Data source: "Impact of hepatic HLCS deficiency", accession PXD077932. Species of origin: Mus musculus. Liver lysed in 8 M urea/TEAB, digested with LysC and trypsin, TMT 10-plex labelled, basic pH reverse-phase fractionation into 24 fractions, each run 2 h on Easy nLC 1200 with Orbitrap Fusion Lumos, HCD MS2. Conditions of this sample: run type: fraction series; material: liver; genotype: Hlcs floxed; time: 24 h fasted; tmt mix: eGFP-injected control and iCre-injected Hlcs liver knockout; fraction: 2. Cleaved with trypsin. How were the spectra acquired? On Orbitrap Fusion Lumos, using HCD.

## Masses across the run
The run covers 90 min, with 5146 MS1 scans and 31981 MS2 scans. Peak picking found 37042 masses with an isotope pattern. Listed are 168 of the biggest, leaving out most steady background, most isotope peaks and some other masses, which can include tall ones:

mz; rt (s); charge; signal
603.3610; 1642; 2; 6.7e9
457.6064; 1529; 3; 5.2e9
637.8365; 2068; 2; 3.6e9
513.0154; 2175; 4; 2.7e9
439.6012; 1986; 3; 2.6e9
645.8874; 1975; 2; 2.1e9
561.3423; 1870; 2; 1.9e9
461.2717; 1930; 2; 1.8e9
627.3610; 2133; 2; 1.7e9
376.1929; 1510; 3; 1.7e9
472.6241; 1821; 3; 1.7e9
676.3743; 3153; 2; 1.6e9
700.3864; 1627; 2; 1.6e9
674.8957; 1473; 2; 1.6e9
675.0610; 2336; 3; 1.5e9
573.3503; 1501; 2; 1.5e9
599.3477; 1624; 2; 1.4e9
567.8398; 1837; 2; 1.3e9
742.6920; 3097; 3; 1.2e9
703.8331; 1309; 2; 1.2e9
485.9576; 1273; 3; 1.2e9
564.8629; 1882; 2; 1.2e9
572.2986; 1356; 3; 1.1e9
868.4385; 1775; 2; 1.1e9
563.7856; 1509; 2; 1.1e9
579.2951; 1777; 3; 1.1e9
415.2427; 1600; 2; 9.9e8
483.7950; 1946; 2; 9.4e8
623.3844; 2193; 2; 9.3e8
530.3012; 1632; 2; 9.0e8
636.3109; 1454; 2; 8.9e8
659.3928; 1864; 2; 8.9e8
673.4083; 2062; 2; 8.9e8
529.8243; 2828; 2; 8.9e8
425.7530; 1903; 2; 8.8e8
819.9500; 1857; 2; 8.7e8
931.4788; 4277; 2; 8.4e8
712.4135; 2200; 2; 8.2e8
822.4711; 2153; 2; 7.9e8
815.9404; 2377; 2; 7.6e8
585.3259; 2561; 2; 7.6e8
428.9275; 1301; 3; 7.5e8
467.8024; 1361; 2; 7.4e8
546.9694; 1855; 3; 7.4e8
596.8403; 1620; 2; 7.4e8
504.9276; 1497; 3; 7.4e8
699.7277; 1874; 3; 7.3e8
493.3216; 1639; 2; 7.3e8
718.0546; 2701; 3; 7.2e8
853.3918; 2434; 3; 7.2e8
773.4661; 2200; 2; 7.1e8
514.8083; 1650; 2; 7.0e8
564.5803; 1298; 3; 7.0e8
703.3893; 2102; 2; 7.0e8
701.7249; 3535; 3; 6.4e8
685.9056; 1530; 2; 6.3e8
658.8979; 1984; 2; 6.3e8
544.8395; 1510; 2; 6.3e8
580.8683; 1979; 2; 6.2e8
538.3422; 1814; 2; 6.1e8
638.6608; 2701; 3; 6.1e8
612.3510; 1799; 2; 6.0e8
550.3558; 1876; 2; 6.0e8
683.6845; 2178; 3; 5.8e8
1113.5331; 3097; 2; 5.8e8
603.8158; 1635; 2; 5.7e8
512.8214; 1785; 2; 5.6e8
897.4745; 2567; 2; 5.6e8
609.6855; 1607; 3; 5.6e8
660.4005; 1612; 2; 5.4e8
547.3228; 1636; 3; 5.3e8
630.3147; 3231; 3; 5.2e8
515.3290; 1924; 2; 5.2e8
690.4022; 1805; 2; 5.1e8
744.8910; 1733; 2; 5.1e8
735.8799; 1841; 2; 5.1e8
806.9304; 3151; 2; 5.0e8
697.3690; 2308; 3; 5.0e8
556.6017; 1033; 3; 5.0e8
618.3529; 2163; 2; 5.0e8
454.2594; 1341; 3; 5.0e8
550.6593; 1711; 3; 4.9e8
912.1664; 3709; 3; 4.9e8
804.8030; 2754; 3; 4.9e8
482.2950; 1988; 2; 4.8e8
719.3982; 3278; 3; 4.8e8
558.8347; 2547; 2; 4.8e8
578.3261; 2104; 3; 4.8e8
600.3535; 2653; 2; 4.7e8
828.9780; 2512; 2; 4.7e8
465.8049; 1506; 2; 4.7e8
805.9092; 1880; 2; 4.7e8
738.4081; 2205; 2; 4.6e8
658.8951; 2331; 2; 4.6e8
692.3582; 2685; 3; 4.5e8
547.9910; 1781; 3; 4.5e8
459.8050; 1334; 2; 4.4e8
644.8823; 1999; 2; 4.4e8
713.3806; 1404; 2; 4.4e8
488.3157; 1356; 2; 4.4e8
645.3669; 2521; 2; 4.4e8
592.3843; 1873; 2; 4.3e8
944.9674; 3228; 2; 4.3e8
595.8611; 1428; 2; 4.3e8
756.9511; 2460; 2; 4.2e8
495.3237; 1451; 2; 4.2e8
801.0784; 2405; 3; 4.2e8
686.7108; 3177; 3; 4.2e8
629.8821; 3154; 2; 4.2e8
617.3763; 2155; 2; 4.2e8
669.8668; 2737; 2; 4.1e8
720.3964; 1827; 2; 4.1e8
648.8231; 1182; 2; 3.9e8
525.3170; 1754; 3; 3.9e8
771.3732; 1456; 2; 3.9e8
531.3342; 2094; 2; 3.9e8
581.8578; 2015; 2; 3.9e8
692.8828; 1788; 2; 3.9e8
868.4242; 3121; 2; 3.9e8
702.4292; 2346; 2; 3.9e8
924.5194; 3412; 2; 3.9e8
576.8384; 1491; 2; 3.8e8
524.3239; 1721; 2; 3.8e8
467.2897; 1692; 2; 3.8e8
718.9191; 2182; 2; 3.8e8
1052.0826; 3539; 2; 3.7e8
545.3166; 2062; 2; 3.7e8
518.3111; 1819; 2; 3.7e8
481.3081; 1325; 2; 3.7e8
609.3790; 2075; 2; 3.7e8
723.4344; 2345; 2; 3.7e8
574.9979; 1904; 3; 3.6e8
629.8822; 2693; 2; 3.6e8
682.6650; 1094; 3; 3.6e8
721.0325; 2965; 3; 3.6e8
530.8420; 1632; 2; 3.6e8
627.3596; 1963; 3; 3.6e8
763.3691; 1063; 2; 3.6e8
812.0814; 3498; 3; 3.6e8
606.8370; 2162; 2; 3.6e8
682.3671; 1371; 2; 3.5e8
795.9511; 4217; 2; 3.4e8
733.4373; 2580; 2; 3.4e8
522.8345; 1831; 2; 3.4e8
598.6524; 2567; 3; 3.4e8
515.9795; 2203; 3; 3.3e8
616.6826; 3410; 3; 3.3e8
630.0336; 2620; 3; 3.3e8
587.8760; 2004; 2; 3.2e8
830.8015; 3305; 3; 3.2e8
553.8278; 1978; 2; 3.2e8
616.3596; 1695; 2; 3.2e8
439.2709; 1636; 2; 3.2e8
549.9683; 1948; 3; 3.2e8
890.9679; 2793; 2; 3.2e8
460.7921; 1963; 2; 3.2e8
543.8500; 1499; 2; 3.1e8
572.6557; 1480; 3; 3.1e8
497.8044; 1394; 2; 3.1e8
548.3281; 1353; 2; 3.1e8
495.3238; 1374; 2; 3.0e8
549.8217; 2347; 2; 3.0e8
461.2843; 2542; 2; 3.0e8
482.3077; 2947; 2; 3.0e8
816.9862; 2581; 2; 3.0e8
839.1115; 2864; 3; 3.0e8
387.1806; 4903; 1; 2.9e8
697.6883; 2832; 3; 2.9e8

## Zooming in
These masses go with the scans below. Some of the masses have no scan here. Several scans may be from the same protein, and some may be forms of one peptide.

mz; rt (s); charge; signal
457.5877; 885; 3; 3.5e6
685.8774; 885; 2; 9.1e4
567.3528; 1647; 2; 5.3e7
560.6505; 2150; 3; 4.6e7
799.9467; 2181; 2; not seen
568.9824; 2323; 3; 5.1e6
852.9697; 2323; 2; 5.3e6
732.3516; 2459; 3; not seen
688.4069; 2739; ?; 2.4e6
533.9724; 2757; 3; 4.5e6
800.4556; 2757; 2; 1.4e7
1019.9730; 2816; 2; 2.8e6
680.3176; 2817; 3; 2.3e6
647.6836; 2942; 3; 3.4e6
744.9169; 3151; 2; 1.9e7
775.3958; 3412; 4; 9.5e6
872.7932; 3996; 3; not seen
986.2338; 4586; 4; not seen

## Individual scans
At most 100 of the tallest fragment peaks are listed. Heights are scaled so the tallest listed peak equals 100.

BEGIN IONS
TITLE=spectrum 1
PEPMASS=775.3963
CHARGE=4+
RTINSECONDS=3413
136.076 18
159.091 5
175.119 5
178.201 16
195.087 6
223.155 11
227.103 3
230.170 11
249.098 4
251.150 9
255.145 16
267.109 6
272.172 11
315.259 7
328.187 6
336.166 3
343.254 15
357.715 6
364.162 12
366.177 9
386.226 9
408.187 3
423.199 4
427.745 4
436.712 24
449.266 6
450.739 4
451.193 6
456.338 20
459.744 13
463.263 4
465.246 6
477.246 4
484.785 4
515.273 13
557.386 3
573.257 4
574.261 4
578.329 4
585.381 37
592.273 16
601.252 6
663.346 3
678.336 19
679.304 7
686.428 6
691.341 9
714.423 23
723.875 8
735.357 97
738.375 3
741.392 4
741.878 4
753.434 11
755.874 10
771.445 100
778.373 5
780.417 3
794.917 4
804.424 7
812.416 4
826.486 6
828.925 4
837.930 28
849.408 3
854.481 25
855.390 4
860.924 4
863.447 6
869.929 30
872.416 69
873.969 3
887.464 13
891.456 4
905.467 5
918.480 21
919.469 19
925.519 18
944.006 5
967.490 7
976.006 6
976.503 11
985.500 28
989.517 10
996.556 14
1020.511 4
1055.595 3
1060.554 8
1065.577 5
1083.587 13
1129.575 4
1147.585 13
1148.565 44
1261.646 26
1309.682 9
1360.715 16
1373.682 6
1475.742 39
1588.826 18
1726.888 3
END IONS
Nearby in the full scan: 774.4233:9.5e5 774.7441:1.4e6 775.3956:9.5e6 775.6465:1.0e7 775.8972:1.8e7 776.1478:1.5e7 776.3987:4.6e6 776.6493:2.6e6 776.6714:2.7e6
Suggested sequence: (+229.16)-ILEEGM(+15.99)AASPEHIDVIYLHGYGWPR 99%
Source protein: Peroxisomal bifunctional enzyme (Ehhadh, Q9DBM2)
Fragment matches:
771.445  b5
735.357  y6
872.416  y7
1148.565  y9
1475.742  y12
585.381  b3
869.929  b14²⁺
985.500  y8
1261.646  y10
854.481  b6-CH4SO
436.712  y7²⁺
714.423  b4
918.480  b6
456.338  b2
919.469  b15²⁺
678.336  y5
136.076  Y immonium
1588.826  y13
925.519  b7-CH4SO
255.145  y2-NH3
1360.715  y11
592.273  int(PEHID)
343.254  b1
996.556  b8-CH4SO
515.273  y4
1083.587  b9-CH4SO
1147.585  b9
364.162  int(PEH)
272.172  y2
230.170  whole tag
976.503  y16²⁺
223.155  int(HI-CO)
753.434  b5-H2O
755.874  b12²⁺
989.517  b7
251.150  int(HI)
1309.682  b11-CH4SO
366.177  int(HID)
691.341  int(PEHIDV)
1060.554  b8
967.490  y16-H2O²⁺
315.259  a1
976.006  b16²⁺
267.109  int(EH)
195.087  int(HG)
328.187  int(IDV)
465.246  int(HIDV)
1373.682  b11
863.447  y14²⁺
451.193  int(SPEH)
686.428  a4
175.119  y1
159.091  W immonium
855.390  y7-NH3
477.246  int(PEHI)
249.098  int(EH-H2O)
860.924  b14-H2O²⁺
1129.575  b9-H2O
794.917  y13²⁺
812.416  b13²⁺
227.103  int(PE)
738.375  y12²⁺
557.386  a3

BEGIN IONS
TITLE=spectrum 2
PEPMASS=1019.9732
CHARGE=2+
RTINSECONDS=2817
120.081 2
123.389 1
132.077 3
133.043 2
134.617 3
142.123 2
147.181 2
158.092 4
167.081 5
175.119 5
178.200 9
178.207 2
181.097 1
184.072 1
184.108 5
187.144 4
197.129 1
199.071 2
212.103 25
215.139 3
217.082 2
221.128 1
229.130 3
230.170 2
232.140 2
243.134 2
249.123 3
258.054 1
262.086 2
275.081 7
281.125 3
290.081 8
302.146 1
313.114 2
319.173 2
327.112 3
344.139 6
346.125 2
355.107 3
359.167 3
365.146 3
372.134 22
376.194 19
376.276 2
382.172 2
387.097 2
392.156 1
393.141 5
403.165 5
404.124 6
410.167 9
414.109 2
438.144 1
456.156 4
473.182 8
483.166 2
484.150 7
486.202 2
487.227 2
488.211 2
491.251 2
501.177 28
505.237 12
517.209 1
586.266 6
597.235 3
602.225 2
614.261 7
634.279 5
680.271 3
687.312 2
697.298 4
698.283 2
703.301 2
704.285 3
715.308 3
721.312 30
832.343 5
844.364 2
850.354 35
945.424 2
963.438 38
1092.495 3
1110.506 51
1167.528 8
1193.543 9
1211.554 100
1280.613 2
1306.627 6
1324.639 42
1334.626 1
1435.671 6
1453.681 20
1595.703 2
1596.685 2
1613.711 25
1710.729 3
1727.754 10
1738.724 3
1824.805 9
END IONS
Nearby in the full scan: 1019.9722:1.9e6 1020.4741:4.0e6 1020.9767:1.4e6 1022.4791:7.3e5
Suggested sequence: LTPNC(+57.02)EITFIESEEGSGR 99%
Source protein: Hexokinase-4 (Gck, P52792)
Fragment matches:
1211.554  y11
1110.506  y10
1324.639  y12
963.438  y9
850.354  y8
721.312  y7
501.177  int(PNC(+57.02)E)
1613.711  y14
212.103  int(PN)
372.134  int(PNC(+57.02))
1453.681  y13
376.194  y4
505.237  y5
1727.754  y15
1193.543  y11-H2O
1824.805  y16
290.081  int(C(+57.02)E)
473.182  int(TPNC(+57.02))
614.261  int(PNC(+57.02)EI)
275.081  int(NC(+57.02))
1306.627  y12-H2O
404.124  int(NC(+57.02)E)
1435.671  y13-H2O
586.266  b5
832.343  y8-H2O
184.108  int(PN-CO)
634.279  y6
175.119  y1
403.165  int(C(+57.02)EI)
697.298  b6-H2O
158.092  y1-NH3
187.144  a2
359.167  y4-NH3
215.139  b2
1710.729  y15-NH3
1092.495  y10-H2O
715.308  b6
249.123  int(TF)
704.285  y7-NH3
488.211  y5-NH3
698.283  b6-NH3
243.134  int(EI)
1595.703  y14-H2O
319.173  y3
232.140  y2
133.043  C(cam) immonium
120.081  F immonium
945.424  y9-H2O
217.082  int(ES)
703.301  y7-H2O
487.227  y5-H2O
687.312  a6
199.071  int(ES-H2O)
491.251  int(EITF)
262.086  int(C(+57.02)E-CO)
1596.685  y14-NH3
346.125  int(ESE)
302.146  y3-NH3
197.129  b2-H2O
517.209  int(NC(+57.02)EI)
221.128  int(TF-CO)

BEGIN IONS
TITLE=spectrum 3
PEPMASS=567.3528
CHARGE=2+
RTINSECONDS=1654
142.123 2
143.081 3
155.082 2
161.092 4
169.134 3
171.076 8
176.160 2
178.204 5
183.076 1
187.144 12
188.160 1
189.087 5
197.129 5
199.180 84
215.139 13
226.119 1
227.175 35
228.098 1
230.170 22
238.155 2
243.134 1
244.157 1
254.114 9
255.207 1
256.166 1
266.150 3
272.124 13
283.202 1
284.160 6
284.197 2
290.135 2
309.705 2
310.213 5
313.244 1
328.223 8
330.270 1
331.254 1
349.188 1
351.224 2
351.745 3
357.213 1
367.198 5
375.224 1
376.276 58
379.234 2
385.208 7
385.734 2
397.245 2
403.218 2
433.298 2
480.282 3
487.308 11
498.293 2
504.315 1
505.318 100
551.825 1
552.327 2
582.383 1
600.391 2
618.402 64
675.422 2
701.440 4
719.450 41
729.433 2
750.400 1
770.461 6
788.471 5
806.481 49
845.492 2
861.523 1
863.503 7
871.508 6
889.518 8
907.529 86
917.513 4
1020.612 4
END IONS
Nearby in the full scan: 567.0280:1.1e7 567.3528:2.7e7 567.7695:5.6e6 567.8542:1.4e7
Suggested sequence: IITSTLEK(+229.16) 99%
Source protein: Peroxisomal bifunctional enzyme (Ehhadh, Q9DBM2)
Fragment matches:
505.318  y2
907.529  y6
199.180  a2
618.402  y3
376.276  y1
806.481  y5
719.450  y4
227.175  b2
230.170  whole tag
215.139  int(IT)
272.124  int(TST-H2O)
187.144  int(IT-CO)
487.308  y2-H2O
171.076  int(TS-H2O)
889.518  y6-H2O
328.223  b3
189.087  int(TS)
310.213  b3-H2O
197.129  int(IT-H2O)
788.471  y5-H2O
161.092  int(TS-CO)
1020.612  y7
701.440  y4-H2O
290.135  int(TST)
498.293  b5-H2O
397.245  b4-H2O
351.224  y4-H2O²⁺
600.391  y3-H2O
403.218  int(ITST)
243.134  int(LE)

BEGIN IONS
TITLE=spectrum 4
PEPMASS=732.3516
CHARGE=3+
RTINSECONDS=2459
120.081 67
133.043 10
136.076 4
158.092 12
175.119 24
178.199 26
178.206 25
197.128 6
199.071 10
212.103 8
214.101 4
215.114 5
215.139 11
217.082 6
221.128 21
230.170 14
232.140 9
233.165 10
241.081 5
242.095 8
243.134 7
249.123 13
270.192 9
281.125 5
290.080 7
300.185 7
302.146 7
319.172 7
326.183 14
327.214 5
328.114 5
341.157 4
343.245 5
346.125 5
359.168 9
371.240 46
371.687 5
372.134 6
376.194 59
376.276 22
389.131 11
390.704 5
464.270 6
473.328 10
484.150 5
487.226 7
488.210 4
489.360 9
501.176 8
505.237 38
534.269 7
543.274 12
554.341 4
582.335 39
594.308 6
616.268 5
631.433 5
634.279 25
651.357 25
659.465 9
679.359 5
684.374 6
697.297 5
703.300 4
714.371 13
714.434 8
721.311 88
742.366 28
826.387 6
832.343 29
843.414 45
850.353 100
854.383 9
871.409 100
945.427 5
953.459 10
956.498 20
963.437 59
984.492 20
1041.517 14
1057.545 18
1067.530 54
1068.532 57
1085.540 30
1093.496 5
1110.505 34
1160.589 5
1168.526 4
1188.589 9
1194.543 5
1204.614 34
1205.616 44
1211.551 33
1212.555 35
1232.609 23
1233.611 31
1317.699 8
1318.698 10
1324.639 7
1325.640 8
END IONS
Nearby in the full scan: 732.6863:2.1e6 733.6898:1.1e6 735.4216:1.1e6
Against scan 2, the neutral mass is about 156.10 Da heavier. Shared peaks include scan 2's y5, y6, y7, y8, y9, y10, y11 and y12. Moved by the same mass: that scan's b2 to 371.240 (b3 here), b5 to 742.366 (b6 here), b6 to 871.409 (b7 here).
Suggested sequence: RLTPNC(+57.02)EITFIESEEGSGR 99%
Source protein: Hexokinase-4 (Gck, P52792)
Fragment matches:
871.409  b7
850.353  y8
721.311  y7
120.081  F immonium
963.437  y9
376.194  y4
1068.532  b9-H2O iso1
1067.530  b9-H2O
371.240  b3
843.414  a7
1205.616  a10 iso1
582.335  b5
505.237  y5
1212.555  y11 iso1
1110.505  y10
1204.614  a10
1211.551  y11
1233.611  b10 iso1
1085.540  b9
832.343  y8-H2O
742.366  b6
634.279  y6
175.119  y1
1232.609  b10
221.128  int(TF-CO)
984.492  b8
956.498  a8
1057.545  a9
249.123  int(TF)
714.371  a6
543.274  b9²⁺
158.092  y1-NH3
215.139  int(LT)
199.071  int(ES-H2O)
133.043  C(cam) immonium
359.168  y4-NH3
270.192  b2
854.383  b7-NH3
232.140  y2
501.176  int(PNC(+57.02)E)
212.103  int(PN)
1325.640  y12 iso1
243.134  int(EI)
534.269  b9-H2O²⁺
319.172  y3
487.226  y5-H2O
290.080  int(C(+57.02)E)
1324.639  y12
302.146  y3-NH3
197.128  int(LT-H2O)
217.082  int(ES)
372.134  int(PNC(+57.02))
945.427  y9-H2O
371.687  b6²⁺
616.268  y6-H2O
215.114  y2-NH3
328.114  int(ESE-H2O)
343.245  a3
346.125  int(ESE)
703.300  y7-H2O
554.341  a5
488.210  y5-NH3

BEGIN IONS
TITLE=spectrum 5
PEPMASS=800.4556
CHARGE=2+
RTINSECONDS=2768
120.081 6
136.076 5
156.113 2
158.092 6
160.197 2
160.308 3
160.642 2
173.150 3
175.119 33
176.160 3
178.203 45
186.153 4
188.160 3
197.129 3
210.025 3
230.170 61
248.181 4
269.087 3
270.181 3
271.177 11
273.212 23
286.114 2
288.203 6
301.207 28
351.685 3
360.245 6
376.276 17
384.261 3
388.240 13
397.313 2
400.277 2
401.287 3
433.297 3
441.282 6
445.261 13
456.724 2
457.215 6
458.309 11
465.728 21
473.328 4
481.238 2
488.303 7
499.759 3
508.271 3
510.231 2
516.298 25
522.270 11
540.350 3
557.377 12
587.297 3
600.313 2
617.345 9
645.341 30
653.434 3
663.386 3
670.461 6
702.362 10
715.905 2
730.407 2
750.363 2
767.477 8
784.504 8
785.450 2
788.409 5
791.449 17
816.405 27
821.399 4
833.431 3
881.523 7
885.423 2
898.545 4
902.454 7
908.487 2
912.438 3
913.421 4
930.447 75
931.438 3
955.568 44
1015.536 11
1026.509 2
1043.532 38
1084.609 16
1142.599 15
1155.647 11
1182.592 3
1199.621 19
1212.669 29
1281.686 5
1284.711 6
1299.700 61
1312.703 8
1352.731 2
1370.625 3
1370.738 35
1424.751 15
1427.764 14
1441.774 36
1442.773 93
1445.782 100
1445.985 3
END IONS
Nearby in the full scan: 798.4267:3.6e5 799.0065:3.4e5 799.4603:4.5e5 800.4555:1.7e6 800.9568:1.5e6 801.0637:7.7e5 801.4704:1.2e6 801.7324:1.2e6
Suggested sequence: (+229.16)-ASGAEGNNIVGLLR 99%
Source protein: Hexokinase-4 (Gck, P52792)
Fragment matches:
930.447  b8
1299.700  y13
230.170  whole tag
955.568  y9
1043.532  b9
175.119  y1
645.341  b5
1212.669  y12
301.207  b1
816.405  b7
516.298  b4
273.212  a1
1199.621  b11
791.449  parent-H2O²⁺
1084.609  y10
1142.599  b10
388.240  b2
445.261  b3
557.377  y5
271.177  y2-NH3
1155.647  y11
458.309  y4
1015.536  a9
702.362  b6
617.345  a5
784.504  y7
767.477  y7-NH3
1312.703  b12
488.303  a4
881.523  y8-NH3
902.454  a8
441.282  y4-NH3
670.461  y6
360.245  a2
158.092  y1-NH3
1284.711  a12
288.203  y2
1281.686  y13-H2O
788.409  a7
898.545  y8
913.421  b8-NH3
270.181  int(IVG)
384.261  y3-NH3
653.434  y6-NH3
912.438  b8-H2O
540.350  y5-NH3
401.287  y3
1182.592  b11-NH3
286.114  int(GNN)
1026.509  b9-NH3

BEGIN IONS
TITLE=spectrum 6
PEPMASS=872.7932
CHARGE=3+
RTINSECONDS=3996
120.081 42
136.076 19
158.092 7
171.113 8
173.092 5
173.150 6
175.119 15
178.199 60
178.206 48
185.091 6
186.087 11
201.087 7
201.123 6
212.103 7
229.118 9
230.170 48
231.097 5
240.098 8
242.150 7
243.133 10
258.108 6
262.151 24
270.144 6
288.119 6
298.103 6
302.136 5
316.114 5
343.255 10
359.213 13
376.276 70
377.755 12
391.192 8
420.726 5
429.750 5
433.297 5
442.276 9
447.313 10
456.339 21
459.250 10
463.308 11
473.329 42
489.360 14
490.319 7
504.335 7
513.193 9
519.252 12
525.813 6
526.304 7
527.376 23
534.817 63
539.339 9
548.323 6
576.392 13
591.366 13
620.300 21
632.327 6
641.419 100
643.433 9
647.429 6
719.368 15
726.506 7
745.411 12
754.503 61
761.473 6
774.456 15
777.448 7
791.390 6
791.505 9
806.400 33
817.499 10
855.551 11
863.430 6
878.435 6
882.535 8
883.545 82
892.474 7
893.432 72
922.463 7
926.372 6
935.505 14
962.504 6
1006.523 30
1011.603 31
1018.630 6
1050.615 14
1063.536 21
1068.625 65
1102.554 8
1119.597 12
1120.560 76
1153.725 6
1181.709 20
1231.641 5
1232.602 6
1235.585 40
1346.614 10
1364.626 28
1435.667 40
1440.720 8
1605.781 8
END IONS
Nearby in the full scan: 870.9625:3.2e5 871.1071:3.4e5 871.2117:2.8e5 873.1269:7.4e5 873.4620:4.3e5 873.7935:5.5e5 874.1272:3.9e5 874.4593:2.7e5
Suggested sequence: (+229.16)-ILANLEQGLAEDGGLSSVTQESR 99%
Source protein: Trafficking protein particle complex subunit 12 (Trappc12, Q8K2L8)
Fragment matches:
641.419  b4
883.545  b6
1120.560  y11
893.432  y8
1068.625  b8
754.503  b5
230.170  whole tag
1435.667  y14
1235.585  y12
806.400  y7
1011.603  b7
1006.523  y9
1364.626  y13
262.151  y2
527.376  b3
620.300  y5
1063.536  y10
456.339  b2
1181.709  b9
175.119  y1
719.368  y6
1050.615  b8-H2O
519.252  y4
855.551  a6
186.087  int(AN)
343.255  b1
243.133  int(LE)
1346.614  y13-H2O
240.098  int(EQ-H2O)
171.113  int(GL)
391.192  y3
1605.781  y16
1102.554  y11-H2O
242.150  int(GLA)
158.092  y1-NH3
201.087  int(AE)
726.506  a5
201.123  int(LS)
258.108  int(EQ)
298.103  int(AED-H2O)
173.092  int(AE-CO)
316.114  int(AED)

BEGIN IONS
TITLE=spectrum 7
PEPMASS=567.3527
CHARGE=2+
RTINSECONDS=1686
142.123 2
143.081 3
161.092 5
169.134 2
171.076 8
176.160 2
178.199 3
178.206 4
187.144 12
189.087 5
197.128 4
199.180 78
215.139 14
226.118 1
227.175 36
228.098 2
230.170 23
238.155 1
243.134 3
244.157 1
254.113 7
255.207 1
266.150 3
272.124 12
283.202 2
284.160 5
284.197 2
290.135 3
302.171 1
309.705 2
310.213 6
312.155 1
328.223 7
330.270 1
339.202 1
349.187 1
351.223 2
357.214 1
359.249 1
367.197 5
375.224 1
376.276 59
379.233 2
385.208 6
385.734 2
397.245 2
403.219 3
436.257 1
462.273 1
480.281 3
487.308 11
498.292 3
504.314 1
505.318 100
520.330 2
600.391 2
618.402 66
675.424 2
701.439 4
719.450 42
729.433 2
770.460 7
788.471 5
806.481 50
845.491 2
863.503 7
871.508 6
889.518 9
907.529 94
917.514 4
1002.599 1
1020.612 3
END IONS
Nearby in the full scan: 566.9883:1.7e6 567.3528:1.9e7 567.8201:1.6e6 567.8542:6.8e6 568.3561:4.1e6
Same precursor as scan 3. Recurring here: that scan's b3, y1, y2, y3, y4, y5, y6 and y7.
Suggested sequence: IITSTLEK(+229.16) 99%
Source protein: Peroxisomal bifunctional enzyme (Ehhadh, Q9DBM2)
Fragment matches:
505.318  y2
907.529  y6
199.180  a2
618.402  y3
376.276  y1
806.481  y5
719.450  y4
227.175  b2
230.170  whole tag
215.139  int(IT)
187.144  int(IT-CO)
272.124  int(TST-H2O)
487.308  y2-H2O
889.518  y6-H2O
171.076  int(TS-H2O)
328.223  b3
310.213  b3-H2O
284.160  int(ITS-H2O)
189.087  int(TS)
161.092  int(TS-CO)
788.471  y5-H2O
197.128  int(IT-H2O)
701.439  y4-H2O
1020.612  y7
498.292  b5-H2O
403.219  int(ITST)
243.134  int(LE)
290.135  int(TST)
351.223  y4-H2O²⁺
397.245  b4-H2O
600.391  y3-H2O
359.249  y1-NH3
302.171  int(ITS)
1002.599  y7-H2O

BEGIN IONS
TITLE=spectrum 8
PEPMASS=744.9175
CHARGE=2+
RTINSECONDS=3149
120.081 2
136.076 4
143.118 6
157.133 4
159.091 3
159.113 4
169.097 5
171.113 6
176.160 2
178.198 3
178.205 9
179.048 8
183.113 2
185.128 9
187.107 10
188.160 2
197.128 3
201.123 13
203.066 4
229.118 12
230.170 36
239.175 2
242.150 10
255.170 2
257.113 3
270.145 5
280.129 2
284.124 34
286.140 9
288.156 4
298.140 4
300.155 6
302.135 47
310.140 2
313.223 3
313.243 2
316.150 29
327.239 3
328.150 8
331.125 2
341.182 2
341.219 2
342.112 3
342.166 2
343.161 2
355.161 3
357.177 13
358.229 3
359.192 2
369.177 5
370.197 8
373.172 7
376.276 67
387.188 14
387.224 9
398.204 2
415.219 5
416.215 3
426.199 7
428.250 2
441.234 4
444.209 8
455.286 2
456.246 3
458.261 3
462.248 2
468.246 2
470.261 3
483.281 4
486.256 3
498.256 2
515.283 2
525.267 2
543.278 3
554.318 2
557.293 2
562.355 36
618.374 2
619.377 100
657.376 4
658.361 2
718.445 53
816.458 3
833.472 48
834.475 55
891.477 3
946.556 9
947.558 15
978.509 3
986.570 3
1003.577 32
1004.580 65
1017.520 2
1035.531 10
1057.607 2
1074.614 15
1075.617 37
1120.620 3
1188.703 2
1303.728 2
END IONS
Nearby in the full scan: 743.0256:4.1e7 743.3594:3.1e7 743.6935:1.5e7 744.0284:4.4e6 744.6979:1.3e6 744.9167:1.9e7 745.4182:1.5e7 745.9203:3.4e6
Suggested sequence: VSDLAGLDVGWK(+229.16) 99%
Source protein: Peroxisomal bifunctional enzyme (Ehhadh, Q9DBM2)
Fragment matches:
619.377  y3
376.276  y1
718.445  y4
833.472  y5
302.135  b3
562.355  y2
230.170  whole tag
284.124  b3-H2O
1003.577  y7
316.150  int(SDL)
1074.614  y8
387.188  int(SDLA)
201.123  int(DL-CO)
357.177  int(DLAG)
229.118  int(DL)
242.150  int(LAG)
187.107  b2
185.128  int(LA)
286.140  int(GLD)
946.556  y6
387.224  a4
143.118  int(GL-CO)
171.113  int(GL)
300.155  int(DLA)
415.219  b4
169.097  b2-H2O
298.140  int(SDL-H2O)
203.066  int(SD)
159.113  a2
157.133  int(LA-CO)
543.278  b6
486.256  b5
458.261  a5
159.091  W immonium
525.267  b6-H2O
515.283  a6
468.246  b5-H2O

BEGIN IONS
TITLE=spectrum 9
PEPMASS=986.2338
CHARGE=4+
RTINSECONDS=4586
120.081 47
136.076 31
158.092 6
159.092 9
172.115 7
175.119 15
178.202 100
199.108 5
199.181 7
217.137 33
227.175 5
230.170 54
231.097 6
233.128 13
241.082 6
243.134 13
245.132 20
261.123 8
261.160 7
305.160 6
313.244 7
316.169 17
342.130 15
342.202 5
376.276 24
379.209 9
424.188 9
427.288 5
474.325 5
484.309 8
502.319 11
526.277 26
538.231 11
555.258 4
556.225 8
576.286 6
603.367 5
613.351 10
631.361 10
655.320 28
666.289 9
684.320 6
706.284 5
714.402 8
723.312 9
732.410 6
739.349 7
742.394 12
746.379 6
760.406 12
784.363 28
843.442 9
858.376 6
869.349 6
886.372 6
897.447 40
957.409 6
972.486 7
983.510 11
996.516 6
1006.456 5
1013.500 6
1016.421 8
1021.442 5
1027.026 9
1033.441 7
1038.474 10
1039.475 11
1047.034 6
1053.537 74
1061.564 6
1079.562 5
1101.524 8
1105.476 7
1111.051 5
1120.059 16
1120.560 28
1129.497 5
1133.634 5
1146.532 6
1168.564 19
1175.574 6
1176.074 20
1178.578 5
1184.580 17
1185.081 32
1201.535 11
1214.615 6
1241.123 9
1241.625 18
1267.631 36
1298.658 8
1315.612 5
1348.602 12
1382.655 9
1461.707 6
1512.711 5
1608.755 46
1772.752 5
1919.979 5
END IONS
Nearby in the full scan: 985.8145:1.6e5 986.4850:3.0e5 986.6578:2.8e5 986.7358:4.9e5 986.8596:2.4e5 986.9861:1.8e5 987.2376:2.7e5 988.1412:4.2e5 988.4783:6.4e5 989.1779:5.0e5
Suggested sequence: MLAPYYNQGYFLIEEGSK(+229.16)PEDVDGVLEEFGFR 99%
Source protein: Peroxisomal bifunctional enzyme (Ehhadh, Q9DBM2)
Fragment matches:
1053.537  y9
230.170  whole tag
120.081  F immonium
1608.755  y14
897.447  y7
1267.631  y11
217.137  a2
1185.081  y19²⁺ iso1
136.076  Y immonium
1120.560  y18²⁺ iso1
784.363  y6
655.320  y5
526.277  y4
1176.074  y19-NH3²⁺
245.132  b2
1168.564  y10
1241.625  y20²⁺ iso1
1184.580  y19²⁺
316.169  b3
1120.059  y18²⁺
175.119  y1
342.130  int(PED)
243.134  int(IE)
233.128  int(PY-CO)
1348.602  b11
1201.535  b10
502.319  int(GSK(+229.16))
538.231  int(PYYN)
983.510  y15²⁺
1039.475  b9 iso1
1038.474  b9
631.361  int(EGSK(+229.16))
1382.655  y12
723.312  int(PYYNQG)
424.188  int(PYY)
379.209  y3
666.289  int(PYYNQ)
1241.123  y20²⁺
1027.026  y16²⁺
556.225  int(PEDVD)
484.309  int(GSK(+229.16)-H2O)
261.123  int(PY)
261.160  int(FL)
739.349  b6
199.181  int(LI-CO)
1175.574  y19-H2O²⁺
996.516  y8
158.092  y1-NH3
576.286  b5
305.160  y2-NH3
1111.051  y18-H2O²⁺
227.175  int(LI)
342.202  int(VLE)
1021.442  b9-NH3

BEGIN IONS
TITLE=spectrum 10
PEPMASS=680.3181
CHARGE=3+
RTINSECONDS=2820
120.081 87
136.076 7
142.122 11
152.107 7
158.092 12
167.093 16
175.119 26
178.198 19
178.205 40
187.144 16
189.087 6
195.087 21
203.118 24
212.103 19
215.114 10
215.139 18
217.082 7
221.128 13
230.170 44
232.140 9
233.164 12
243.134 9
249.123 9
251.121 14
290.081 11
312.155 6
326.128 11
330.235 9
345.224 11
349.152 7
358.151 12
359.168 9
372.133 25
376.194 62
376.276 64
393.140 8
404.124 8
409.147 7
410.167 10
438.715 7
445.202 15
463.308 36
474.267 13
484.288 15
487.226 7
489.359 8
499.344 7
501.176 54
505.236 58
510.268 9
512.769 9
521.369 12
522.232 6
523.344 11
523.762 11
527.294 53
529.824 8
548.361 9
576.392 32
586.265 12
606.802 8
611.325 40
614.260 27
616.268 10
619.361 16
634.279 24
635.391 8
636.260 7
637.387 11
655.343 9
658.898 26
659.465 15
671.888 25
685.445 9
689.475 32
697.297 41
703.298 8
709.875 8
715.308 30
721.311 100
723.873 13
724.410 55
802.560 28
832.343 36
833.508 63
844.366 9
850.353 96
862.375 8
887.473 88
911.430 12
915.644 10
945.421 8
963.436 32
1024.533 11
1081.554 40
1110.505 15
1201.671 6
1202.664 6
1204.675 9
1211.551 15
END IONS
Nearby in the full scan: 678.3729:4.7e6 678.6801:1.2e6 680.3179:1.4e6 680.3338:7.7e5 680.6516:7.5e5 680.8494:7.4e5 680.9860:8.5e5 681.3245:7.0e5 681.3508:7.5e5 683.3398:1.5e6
Same neutral mass as scan 2, in a different charge state and at about the same time. Recurring here: that scan's y4, y5, y6, y7, y8, y9, y10 and y11.
Suggested sequence: LTPNC(+57.02)EITFIESEEGSGR 99%
Source protein: Hexokinase-4 (Gck, P52792)
Fragment matches:
721.311  y7
850.353  y8
120.081  F immonium
376.194  y4
505.236  y5
501.176  int(PNC(+57.02)E)
697.297  b6-H2O
832.343  y8-H2O
963.436  y9
715.308  b6
614.260  int(PNC(+57.02)EI)
175.119  y1
372.133  int(PNC(+57.02))
634.279  y6
215.139  b2
187.144  a2
1211.551  y11
1110.505  y10
586.265  b5
158.092  y1-NH3
911.430  b8-H2O
215.114  y2-NH3
616.268  y6-H2O
359.168  y4-NH3
232.140  y2
703.298  y7-H2O
404.124  int(NC(+57.02)E)
945.421  y9-H2O
487.226  y5-H2O

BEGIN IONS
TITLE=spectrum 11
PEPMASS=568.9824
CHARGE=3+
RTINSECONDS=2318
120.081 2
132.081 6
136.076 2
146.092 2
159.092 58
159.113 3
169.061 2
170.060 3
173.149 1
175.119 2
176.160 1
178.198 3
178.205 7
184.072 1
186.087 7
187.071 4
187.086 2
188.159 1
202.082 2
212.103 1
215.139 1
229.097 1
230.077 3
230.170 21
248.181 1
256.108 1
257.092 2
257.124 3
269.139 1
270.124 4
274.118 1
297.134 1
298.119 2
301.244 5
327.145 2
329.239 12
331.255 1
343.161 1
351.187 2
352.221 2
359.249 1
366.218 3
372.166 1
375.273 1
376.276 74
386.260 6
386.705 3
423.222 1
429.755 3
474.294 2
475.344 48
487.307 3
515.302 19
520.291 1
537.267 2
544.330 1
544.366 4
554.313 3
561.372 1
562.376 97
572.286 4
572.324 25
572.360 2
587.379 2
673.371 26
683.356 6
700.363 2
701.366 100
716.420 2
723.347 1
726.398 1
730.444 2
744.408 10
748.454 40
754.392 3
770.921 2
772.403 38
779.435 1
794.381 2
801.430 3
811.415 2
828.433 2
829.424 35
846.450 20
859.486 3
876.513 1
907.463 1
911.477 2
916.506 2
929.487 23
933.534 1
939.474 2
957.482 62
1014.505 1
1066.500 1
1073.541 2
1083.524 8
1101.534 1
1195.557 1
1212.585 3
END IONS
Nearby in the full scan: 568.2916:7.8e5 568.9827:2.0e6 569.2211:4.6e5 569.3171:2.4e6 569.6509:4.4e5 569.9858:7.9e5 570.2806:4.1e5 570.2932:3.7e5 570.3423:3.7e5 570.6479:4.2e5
Suggested sequence: (+229.16)-VGEGEAGQWSVK(+229.16) 99%
Source protein: Hexokinase-4 (Gck, P52792)
Fragment matches:
701.366  b5
562.376  y3
376.276  y1
957.482  b8
159.092  W immonium
475.344  y2
748.454  y4
772.403  b6
829.424  b7
673.371  a5
572.324  b4
929.487  a8
230.170  whole tag
515.302  b3
329.239  b1
744.408  a6
186.087  int(GQ)
386.260  b2
683.356  b5-H2O
301.244  a1
187.071  int(GE)
544.366  y3-H2O
859.486  y5-NH3
487.307  a3
366.218  y4-NH3²⁺
554.313  b4-H2O
257.124  int(AGQ)
429.755  y5-H2O²⁺
801.430  a7
754.392  b6-H2O
1212.585  b10-H2O
730.444  y4-H2O
939.474  b8-H2O
811.415  b7-H2O
169.061  int(GE-H2O)
916.506  y6-NH3
544.330  a4
359.249  y1-NH3
933.534  y6
876.513  y5
274.118  int(WS)
256.108  int(WS-H2O)
372.166  int(GQW)

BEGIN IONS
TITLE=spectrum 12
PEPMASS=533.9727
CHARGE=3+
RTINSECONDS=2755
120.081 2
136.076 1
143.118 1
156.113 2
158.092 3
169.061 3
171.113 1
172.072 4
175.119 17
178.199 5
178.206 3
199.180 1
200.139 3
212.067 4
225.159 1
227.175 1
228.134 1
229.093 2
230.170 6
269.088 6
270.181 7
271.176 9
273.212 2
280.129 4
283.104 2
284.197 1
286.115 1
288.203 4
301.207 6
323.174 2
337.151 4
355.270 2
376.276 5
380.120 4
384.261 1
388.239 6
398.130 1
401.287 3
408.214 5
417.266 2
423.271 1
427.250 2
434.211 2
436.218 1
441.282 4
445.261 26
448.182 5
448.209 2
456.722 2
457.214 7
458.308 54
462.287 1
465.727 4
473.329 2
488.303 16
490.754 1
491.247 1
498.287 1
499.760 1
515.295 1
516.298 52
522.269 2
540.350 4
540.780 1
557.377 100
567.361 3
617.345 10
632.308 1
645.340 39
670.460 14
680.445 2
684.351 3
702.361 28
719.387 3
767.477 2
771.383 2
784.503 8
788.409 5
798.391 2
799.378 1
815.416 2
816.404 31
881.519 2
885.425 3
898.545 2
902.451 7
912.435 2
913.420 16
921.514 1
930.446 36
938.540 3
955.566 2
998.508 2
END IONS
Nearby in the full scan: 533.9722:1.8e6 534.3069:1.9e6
The same neutral mass as scan 5, at another charge and at about the same time. Recurring here: that scan's y2, y3, y4, y5, y6, y7, y8 and y9.
Suggested sequence: (+229.16)-ASGAEGNNIVGLLR 99%
Source protein: Hexokinase-4 (Gck, P52792)
Fragment matches:
557.377  y5
458.308  y4
516.298  b4
645.340  b5
930.446  b8
816.404  b7
702.361  b6
445.261  b3
175.119  y1
913.420  b8-NH3
488.303  a4
670.460  y6
617.345  a5
271.176  y2-NH3
784.503  y7
270.181  int(IVG)
902.451  a8
230.170  whole tag
301.207  b1
388.239  b2
788.409  a7
288.203  y2
441.282  y4-NH3
540.350  y5-NH3
172.072  int(GN)
401.287  y3
158.092  y1-NH3
200.139  int(NI-CO)
938.540  y9-NH3
684.351  b6-H2O
912.435  b8-H2O
798.391  b7-H2O
767.477  y7-NH3
427.250  b3-H2O
273.212  a1
417.266  a3
881.519  y8-NH3
898.545  y8
955.566  y9
229.093  int(NN)
143.118  int(GL-CO)
227.175  int(LL)
799.378  b7-NH3
384.261  y3-NH3
199.180  int(LL-CO)
284.197  int(GLL)
498.287  b4-H2O
286.115  int(GNN)
228.134  int(NI)
171.113  int(GL)

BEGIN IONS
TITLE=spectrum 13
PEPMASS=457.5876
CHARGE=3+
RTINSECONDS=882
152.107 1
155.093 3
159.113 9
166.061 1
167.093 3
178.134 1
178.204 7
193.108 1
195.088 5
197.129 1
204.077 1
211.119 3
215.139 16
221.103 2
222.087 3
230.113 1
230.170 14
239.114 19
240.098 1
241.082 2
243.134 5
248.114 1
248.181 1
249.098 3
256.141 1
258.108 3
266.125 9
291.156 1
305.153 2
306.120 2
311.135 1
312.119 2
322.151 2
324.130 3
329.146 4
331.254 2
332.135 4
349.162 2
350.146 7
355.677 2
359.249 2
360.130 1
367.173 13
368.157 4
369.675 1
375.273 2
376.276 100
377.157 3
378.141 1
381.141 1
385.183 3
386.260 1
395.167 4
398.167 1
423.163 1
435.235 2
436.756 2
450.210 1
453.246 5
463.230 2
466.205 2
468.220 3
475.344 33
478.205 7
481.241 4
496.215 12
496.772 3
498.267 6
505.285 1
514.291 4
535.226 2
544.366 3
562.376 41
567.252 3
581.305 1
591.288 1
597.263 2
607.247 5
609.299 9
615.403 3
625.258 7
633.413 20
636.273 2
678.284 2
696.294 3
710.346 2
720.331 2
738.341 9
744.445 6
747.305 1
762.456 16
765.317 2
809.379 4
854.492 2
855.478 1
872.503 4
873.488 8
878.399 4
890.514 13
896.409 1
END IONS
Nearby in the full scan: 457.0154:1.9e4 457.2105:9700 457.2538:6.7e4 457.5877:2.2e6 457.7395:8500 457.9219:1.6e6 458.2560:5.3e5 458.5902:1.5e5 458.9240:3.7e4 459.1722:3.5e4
Suggested sequence: LETHQEASVK(+229.16) 99%
Source protein: Hexokinase-4 (Gck, P52792)
Fragment matches:
376.276  y1
562.376  y3
475.344  y2
633.413  y4
239.114  int(TH)
762.456  y5
215.139  a2
230.170  whole tag
367.173  int(THQ)
890.514  y6
496.215  int(ETHQ)
738.341  b6
266.125  int(HQ)
609.299  b5
873.488  y6-NH3
350.146  int(ETH-H2O)
744.445  y5-H2O
453.246  a4
243.134  b2
368.157  int(ETH)
481.241  b4
809.379  b7
872.503  y6-H2O
329.146  int(QEA)
878.399  b8-H2O
514.291  y7²⁺
395.167  int(HQE)
211.119  int(TH-CO)
377.157  int(HQE-H2O)
258.108  int(QE)
615.403  y4-H2O
544.366  y3-H2O
359.249  y1-NH3
221.103  int(TH-H2O)
349.162  int(THQ-H2O)
463.230  b4-H2O
710.346  a6
305.153  b5²⁺
436.756  y6-H2O²⁺
466.205  int(HQEA)
720.331  b6-H2O
369.675  b6²⁺
311.135  int(QEA-H2O)
240.098  int(QE-H2O)
230.113  int(QE-CO)
591.288  b5-H2O
581.305  a5
896.409  b8
505.285  y7-H2O²⁺

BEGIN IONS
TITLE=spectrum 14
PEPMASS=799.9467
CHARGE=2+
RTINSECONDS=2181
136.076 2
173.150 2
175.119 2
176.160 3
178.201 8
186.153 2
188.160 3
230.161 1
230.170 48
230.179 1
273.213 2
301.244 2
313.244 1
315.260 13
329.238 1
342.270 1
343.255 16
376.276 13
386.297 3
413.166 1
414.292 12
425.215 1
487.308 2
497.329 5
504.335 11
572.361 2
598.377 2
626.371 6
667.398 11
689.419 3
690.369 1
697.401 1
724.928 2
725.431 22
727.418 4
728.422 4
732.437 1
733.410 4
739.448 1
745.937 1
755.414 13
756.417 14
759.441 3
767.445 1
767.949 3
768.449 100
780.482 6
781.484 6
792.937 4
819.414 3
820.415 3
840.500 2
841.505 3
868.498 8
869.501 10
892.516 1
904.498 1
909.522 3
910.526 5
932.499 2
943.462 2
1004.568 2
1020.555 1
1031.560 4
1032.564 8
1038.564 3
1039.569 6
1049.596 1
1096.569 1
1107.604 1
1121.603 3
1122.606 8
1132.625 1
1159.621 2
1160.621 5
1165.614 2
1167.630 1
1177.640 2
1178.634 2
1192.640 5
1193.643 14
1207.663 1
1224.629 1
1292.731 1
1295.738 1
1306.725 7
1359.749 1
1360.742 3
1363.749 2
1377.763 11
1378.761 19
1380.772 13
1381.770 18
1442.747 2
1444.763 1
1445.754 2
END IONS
Suggested sequence: (+229.16)-LAM(+15.99)EEIYQK(+229.16) 99%
Source protein: Atlastin-2 (Atl2, Q6PA06)
Fragment matches:
230.170  whole tag
343.255  b1
376.276  y1
755.414  b5-CH4SO
315.260  a1
414.292  b2
667.398  y3
504.335  y2
868.498  b6-CH4SO
626.371  b4-CH4SO
781.484  y4 iso1
780.482  y4
497.329  b3-CH4SO
1192.640  y8-CH4SO
1031.560  b7-CH4SO
1121.603  y7-CH4SO
767.949  parent-CH4SO²⁺
909.522  y5
1038.564  y6
819.414  b5
386.297  a2
1159.621  b8-CH4SO
932.499  b6
487.308  y2-NH3
136.076  Y immonium
1020.555  y6-H2O
904.498  a6
690.369  b4

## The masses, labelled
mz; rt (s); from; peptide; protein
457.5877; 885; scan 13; LETHQEASVK(+229.16); Gck
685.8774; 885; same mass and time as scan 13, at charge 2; LETHQEASVK(+229.16); Gck
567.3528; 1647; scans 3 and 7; IITSTLEK(+229.16); Ehhadh
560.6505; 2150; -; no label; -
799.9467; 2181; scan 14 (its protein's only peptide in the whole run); (+229.16)-LAM(+15.99)EEIYQK(+229.16); Atl2 (rests on one peptide)
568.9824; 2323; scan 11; (+229.16)-VGEGEAGQWSVK(+229.16); Gck
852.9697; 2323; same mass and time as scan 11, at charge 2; (+229.16)-VGEGEAGQWSVK(+229.16); Gck
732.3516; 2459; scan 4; RLTPNC(+57.02)EITFIESEEGSGR; Gck
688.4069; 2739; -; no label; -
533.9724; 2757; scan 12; (+229.16)-ASGAEGNNIVGLLR; Gck
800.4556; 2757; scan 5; (+229.16)-ASGAEGNNIVGLLR; Gck
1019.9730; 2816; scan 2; LTPNC(+57.02)EITFIESEEGSGR; Gck
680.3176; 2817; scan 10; LTPNC(+57.02)EITFIESEEGSGR; Gck
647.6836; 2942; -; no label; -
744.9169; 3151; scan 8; VSDLAGLDVGWK(+229.16); Ehhadh
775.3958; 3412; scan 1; (+229.16)-ILEEGM(+15.99)AASPEHIDVIYLHGYGWPR; Ehhadh
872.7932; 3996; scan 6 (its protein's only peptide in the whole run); (+229.16)-ILANLEQGLAEDGGLSSVTQESR; Trappc12 (rests on one peptide)
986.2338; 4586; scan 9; MLAPYYNQGYFLIEEGSK(+229.16)PEDVDGVLEEFGFR; Ehhadh

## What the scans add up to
- Scans 1, 3, 7, 8 and 9: 4 peptides of Peroxisomal bifunctional enzyme (Ehhadh, Q9DBM2). These scans cover residues 337-344, 479-510, 516-527 and 629-653 of its 718 residues.
- Scans 2, 4, 5, 10, 11, 12 and 13: 5 peptides of Hexokinase-4 (Gck, P52792). These scans cover residues 47-56, 91-102, 173-186 and 429-447 of its 465 residues.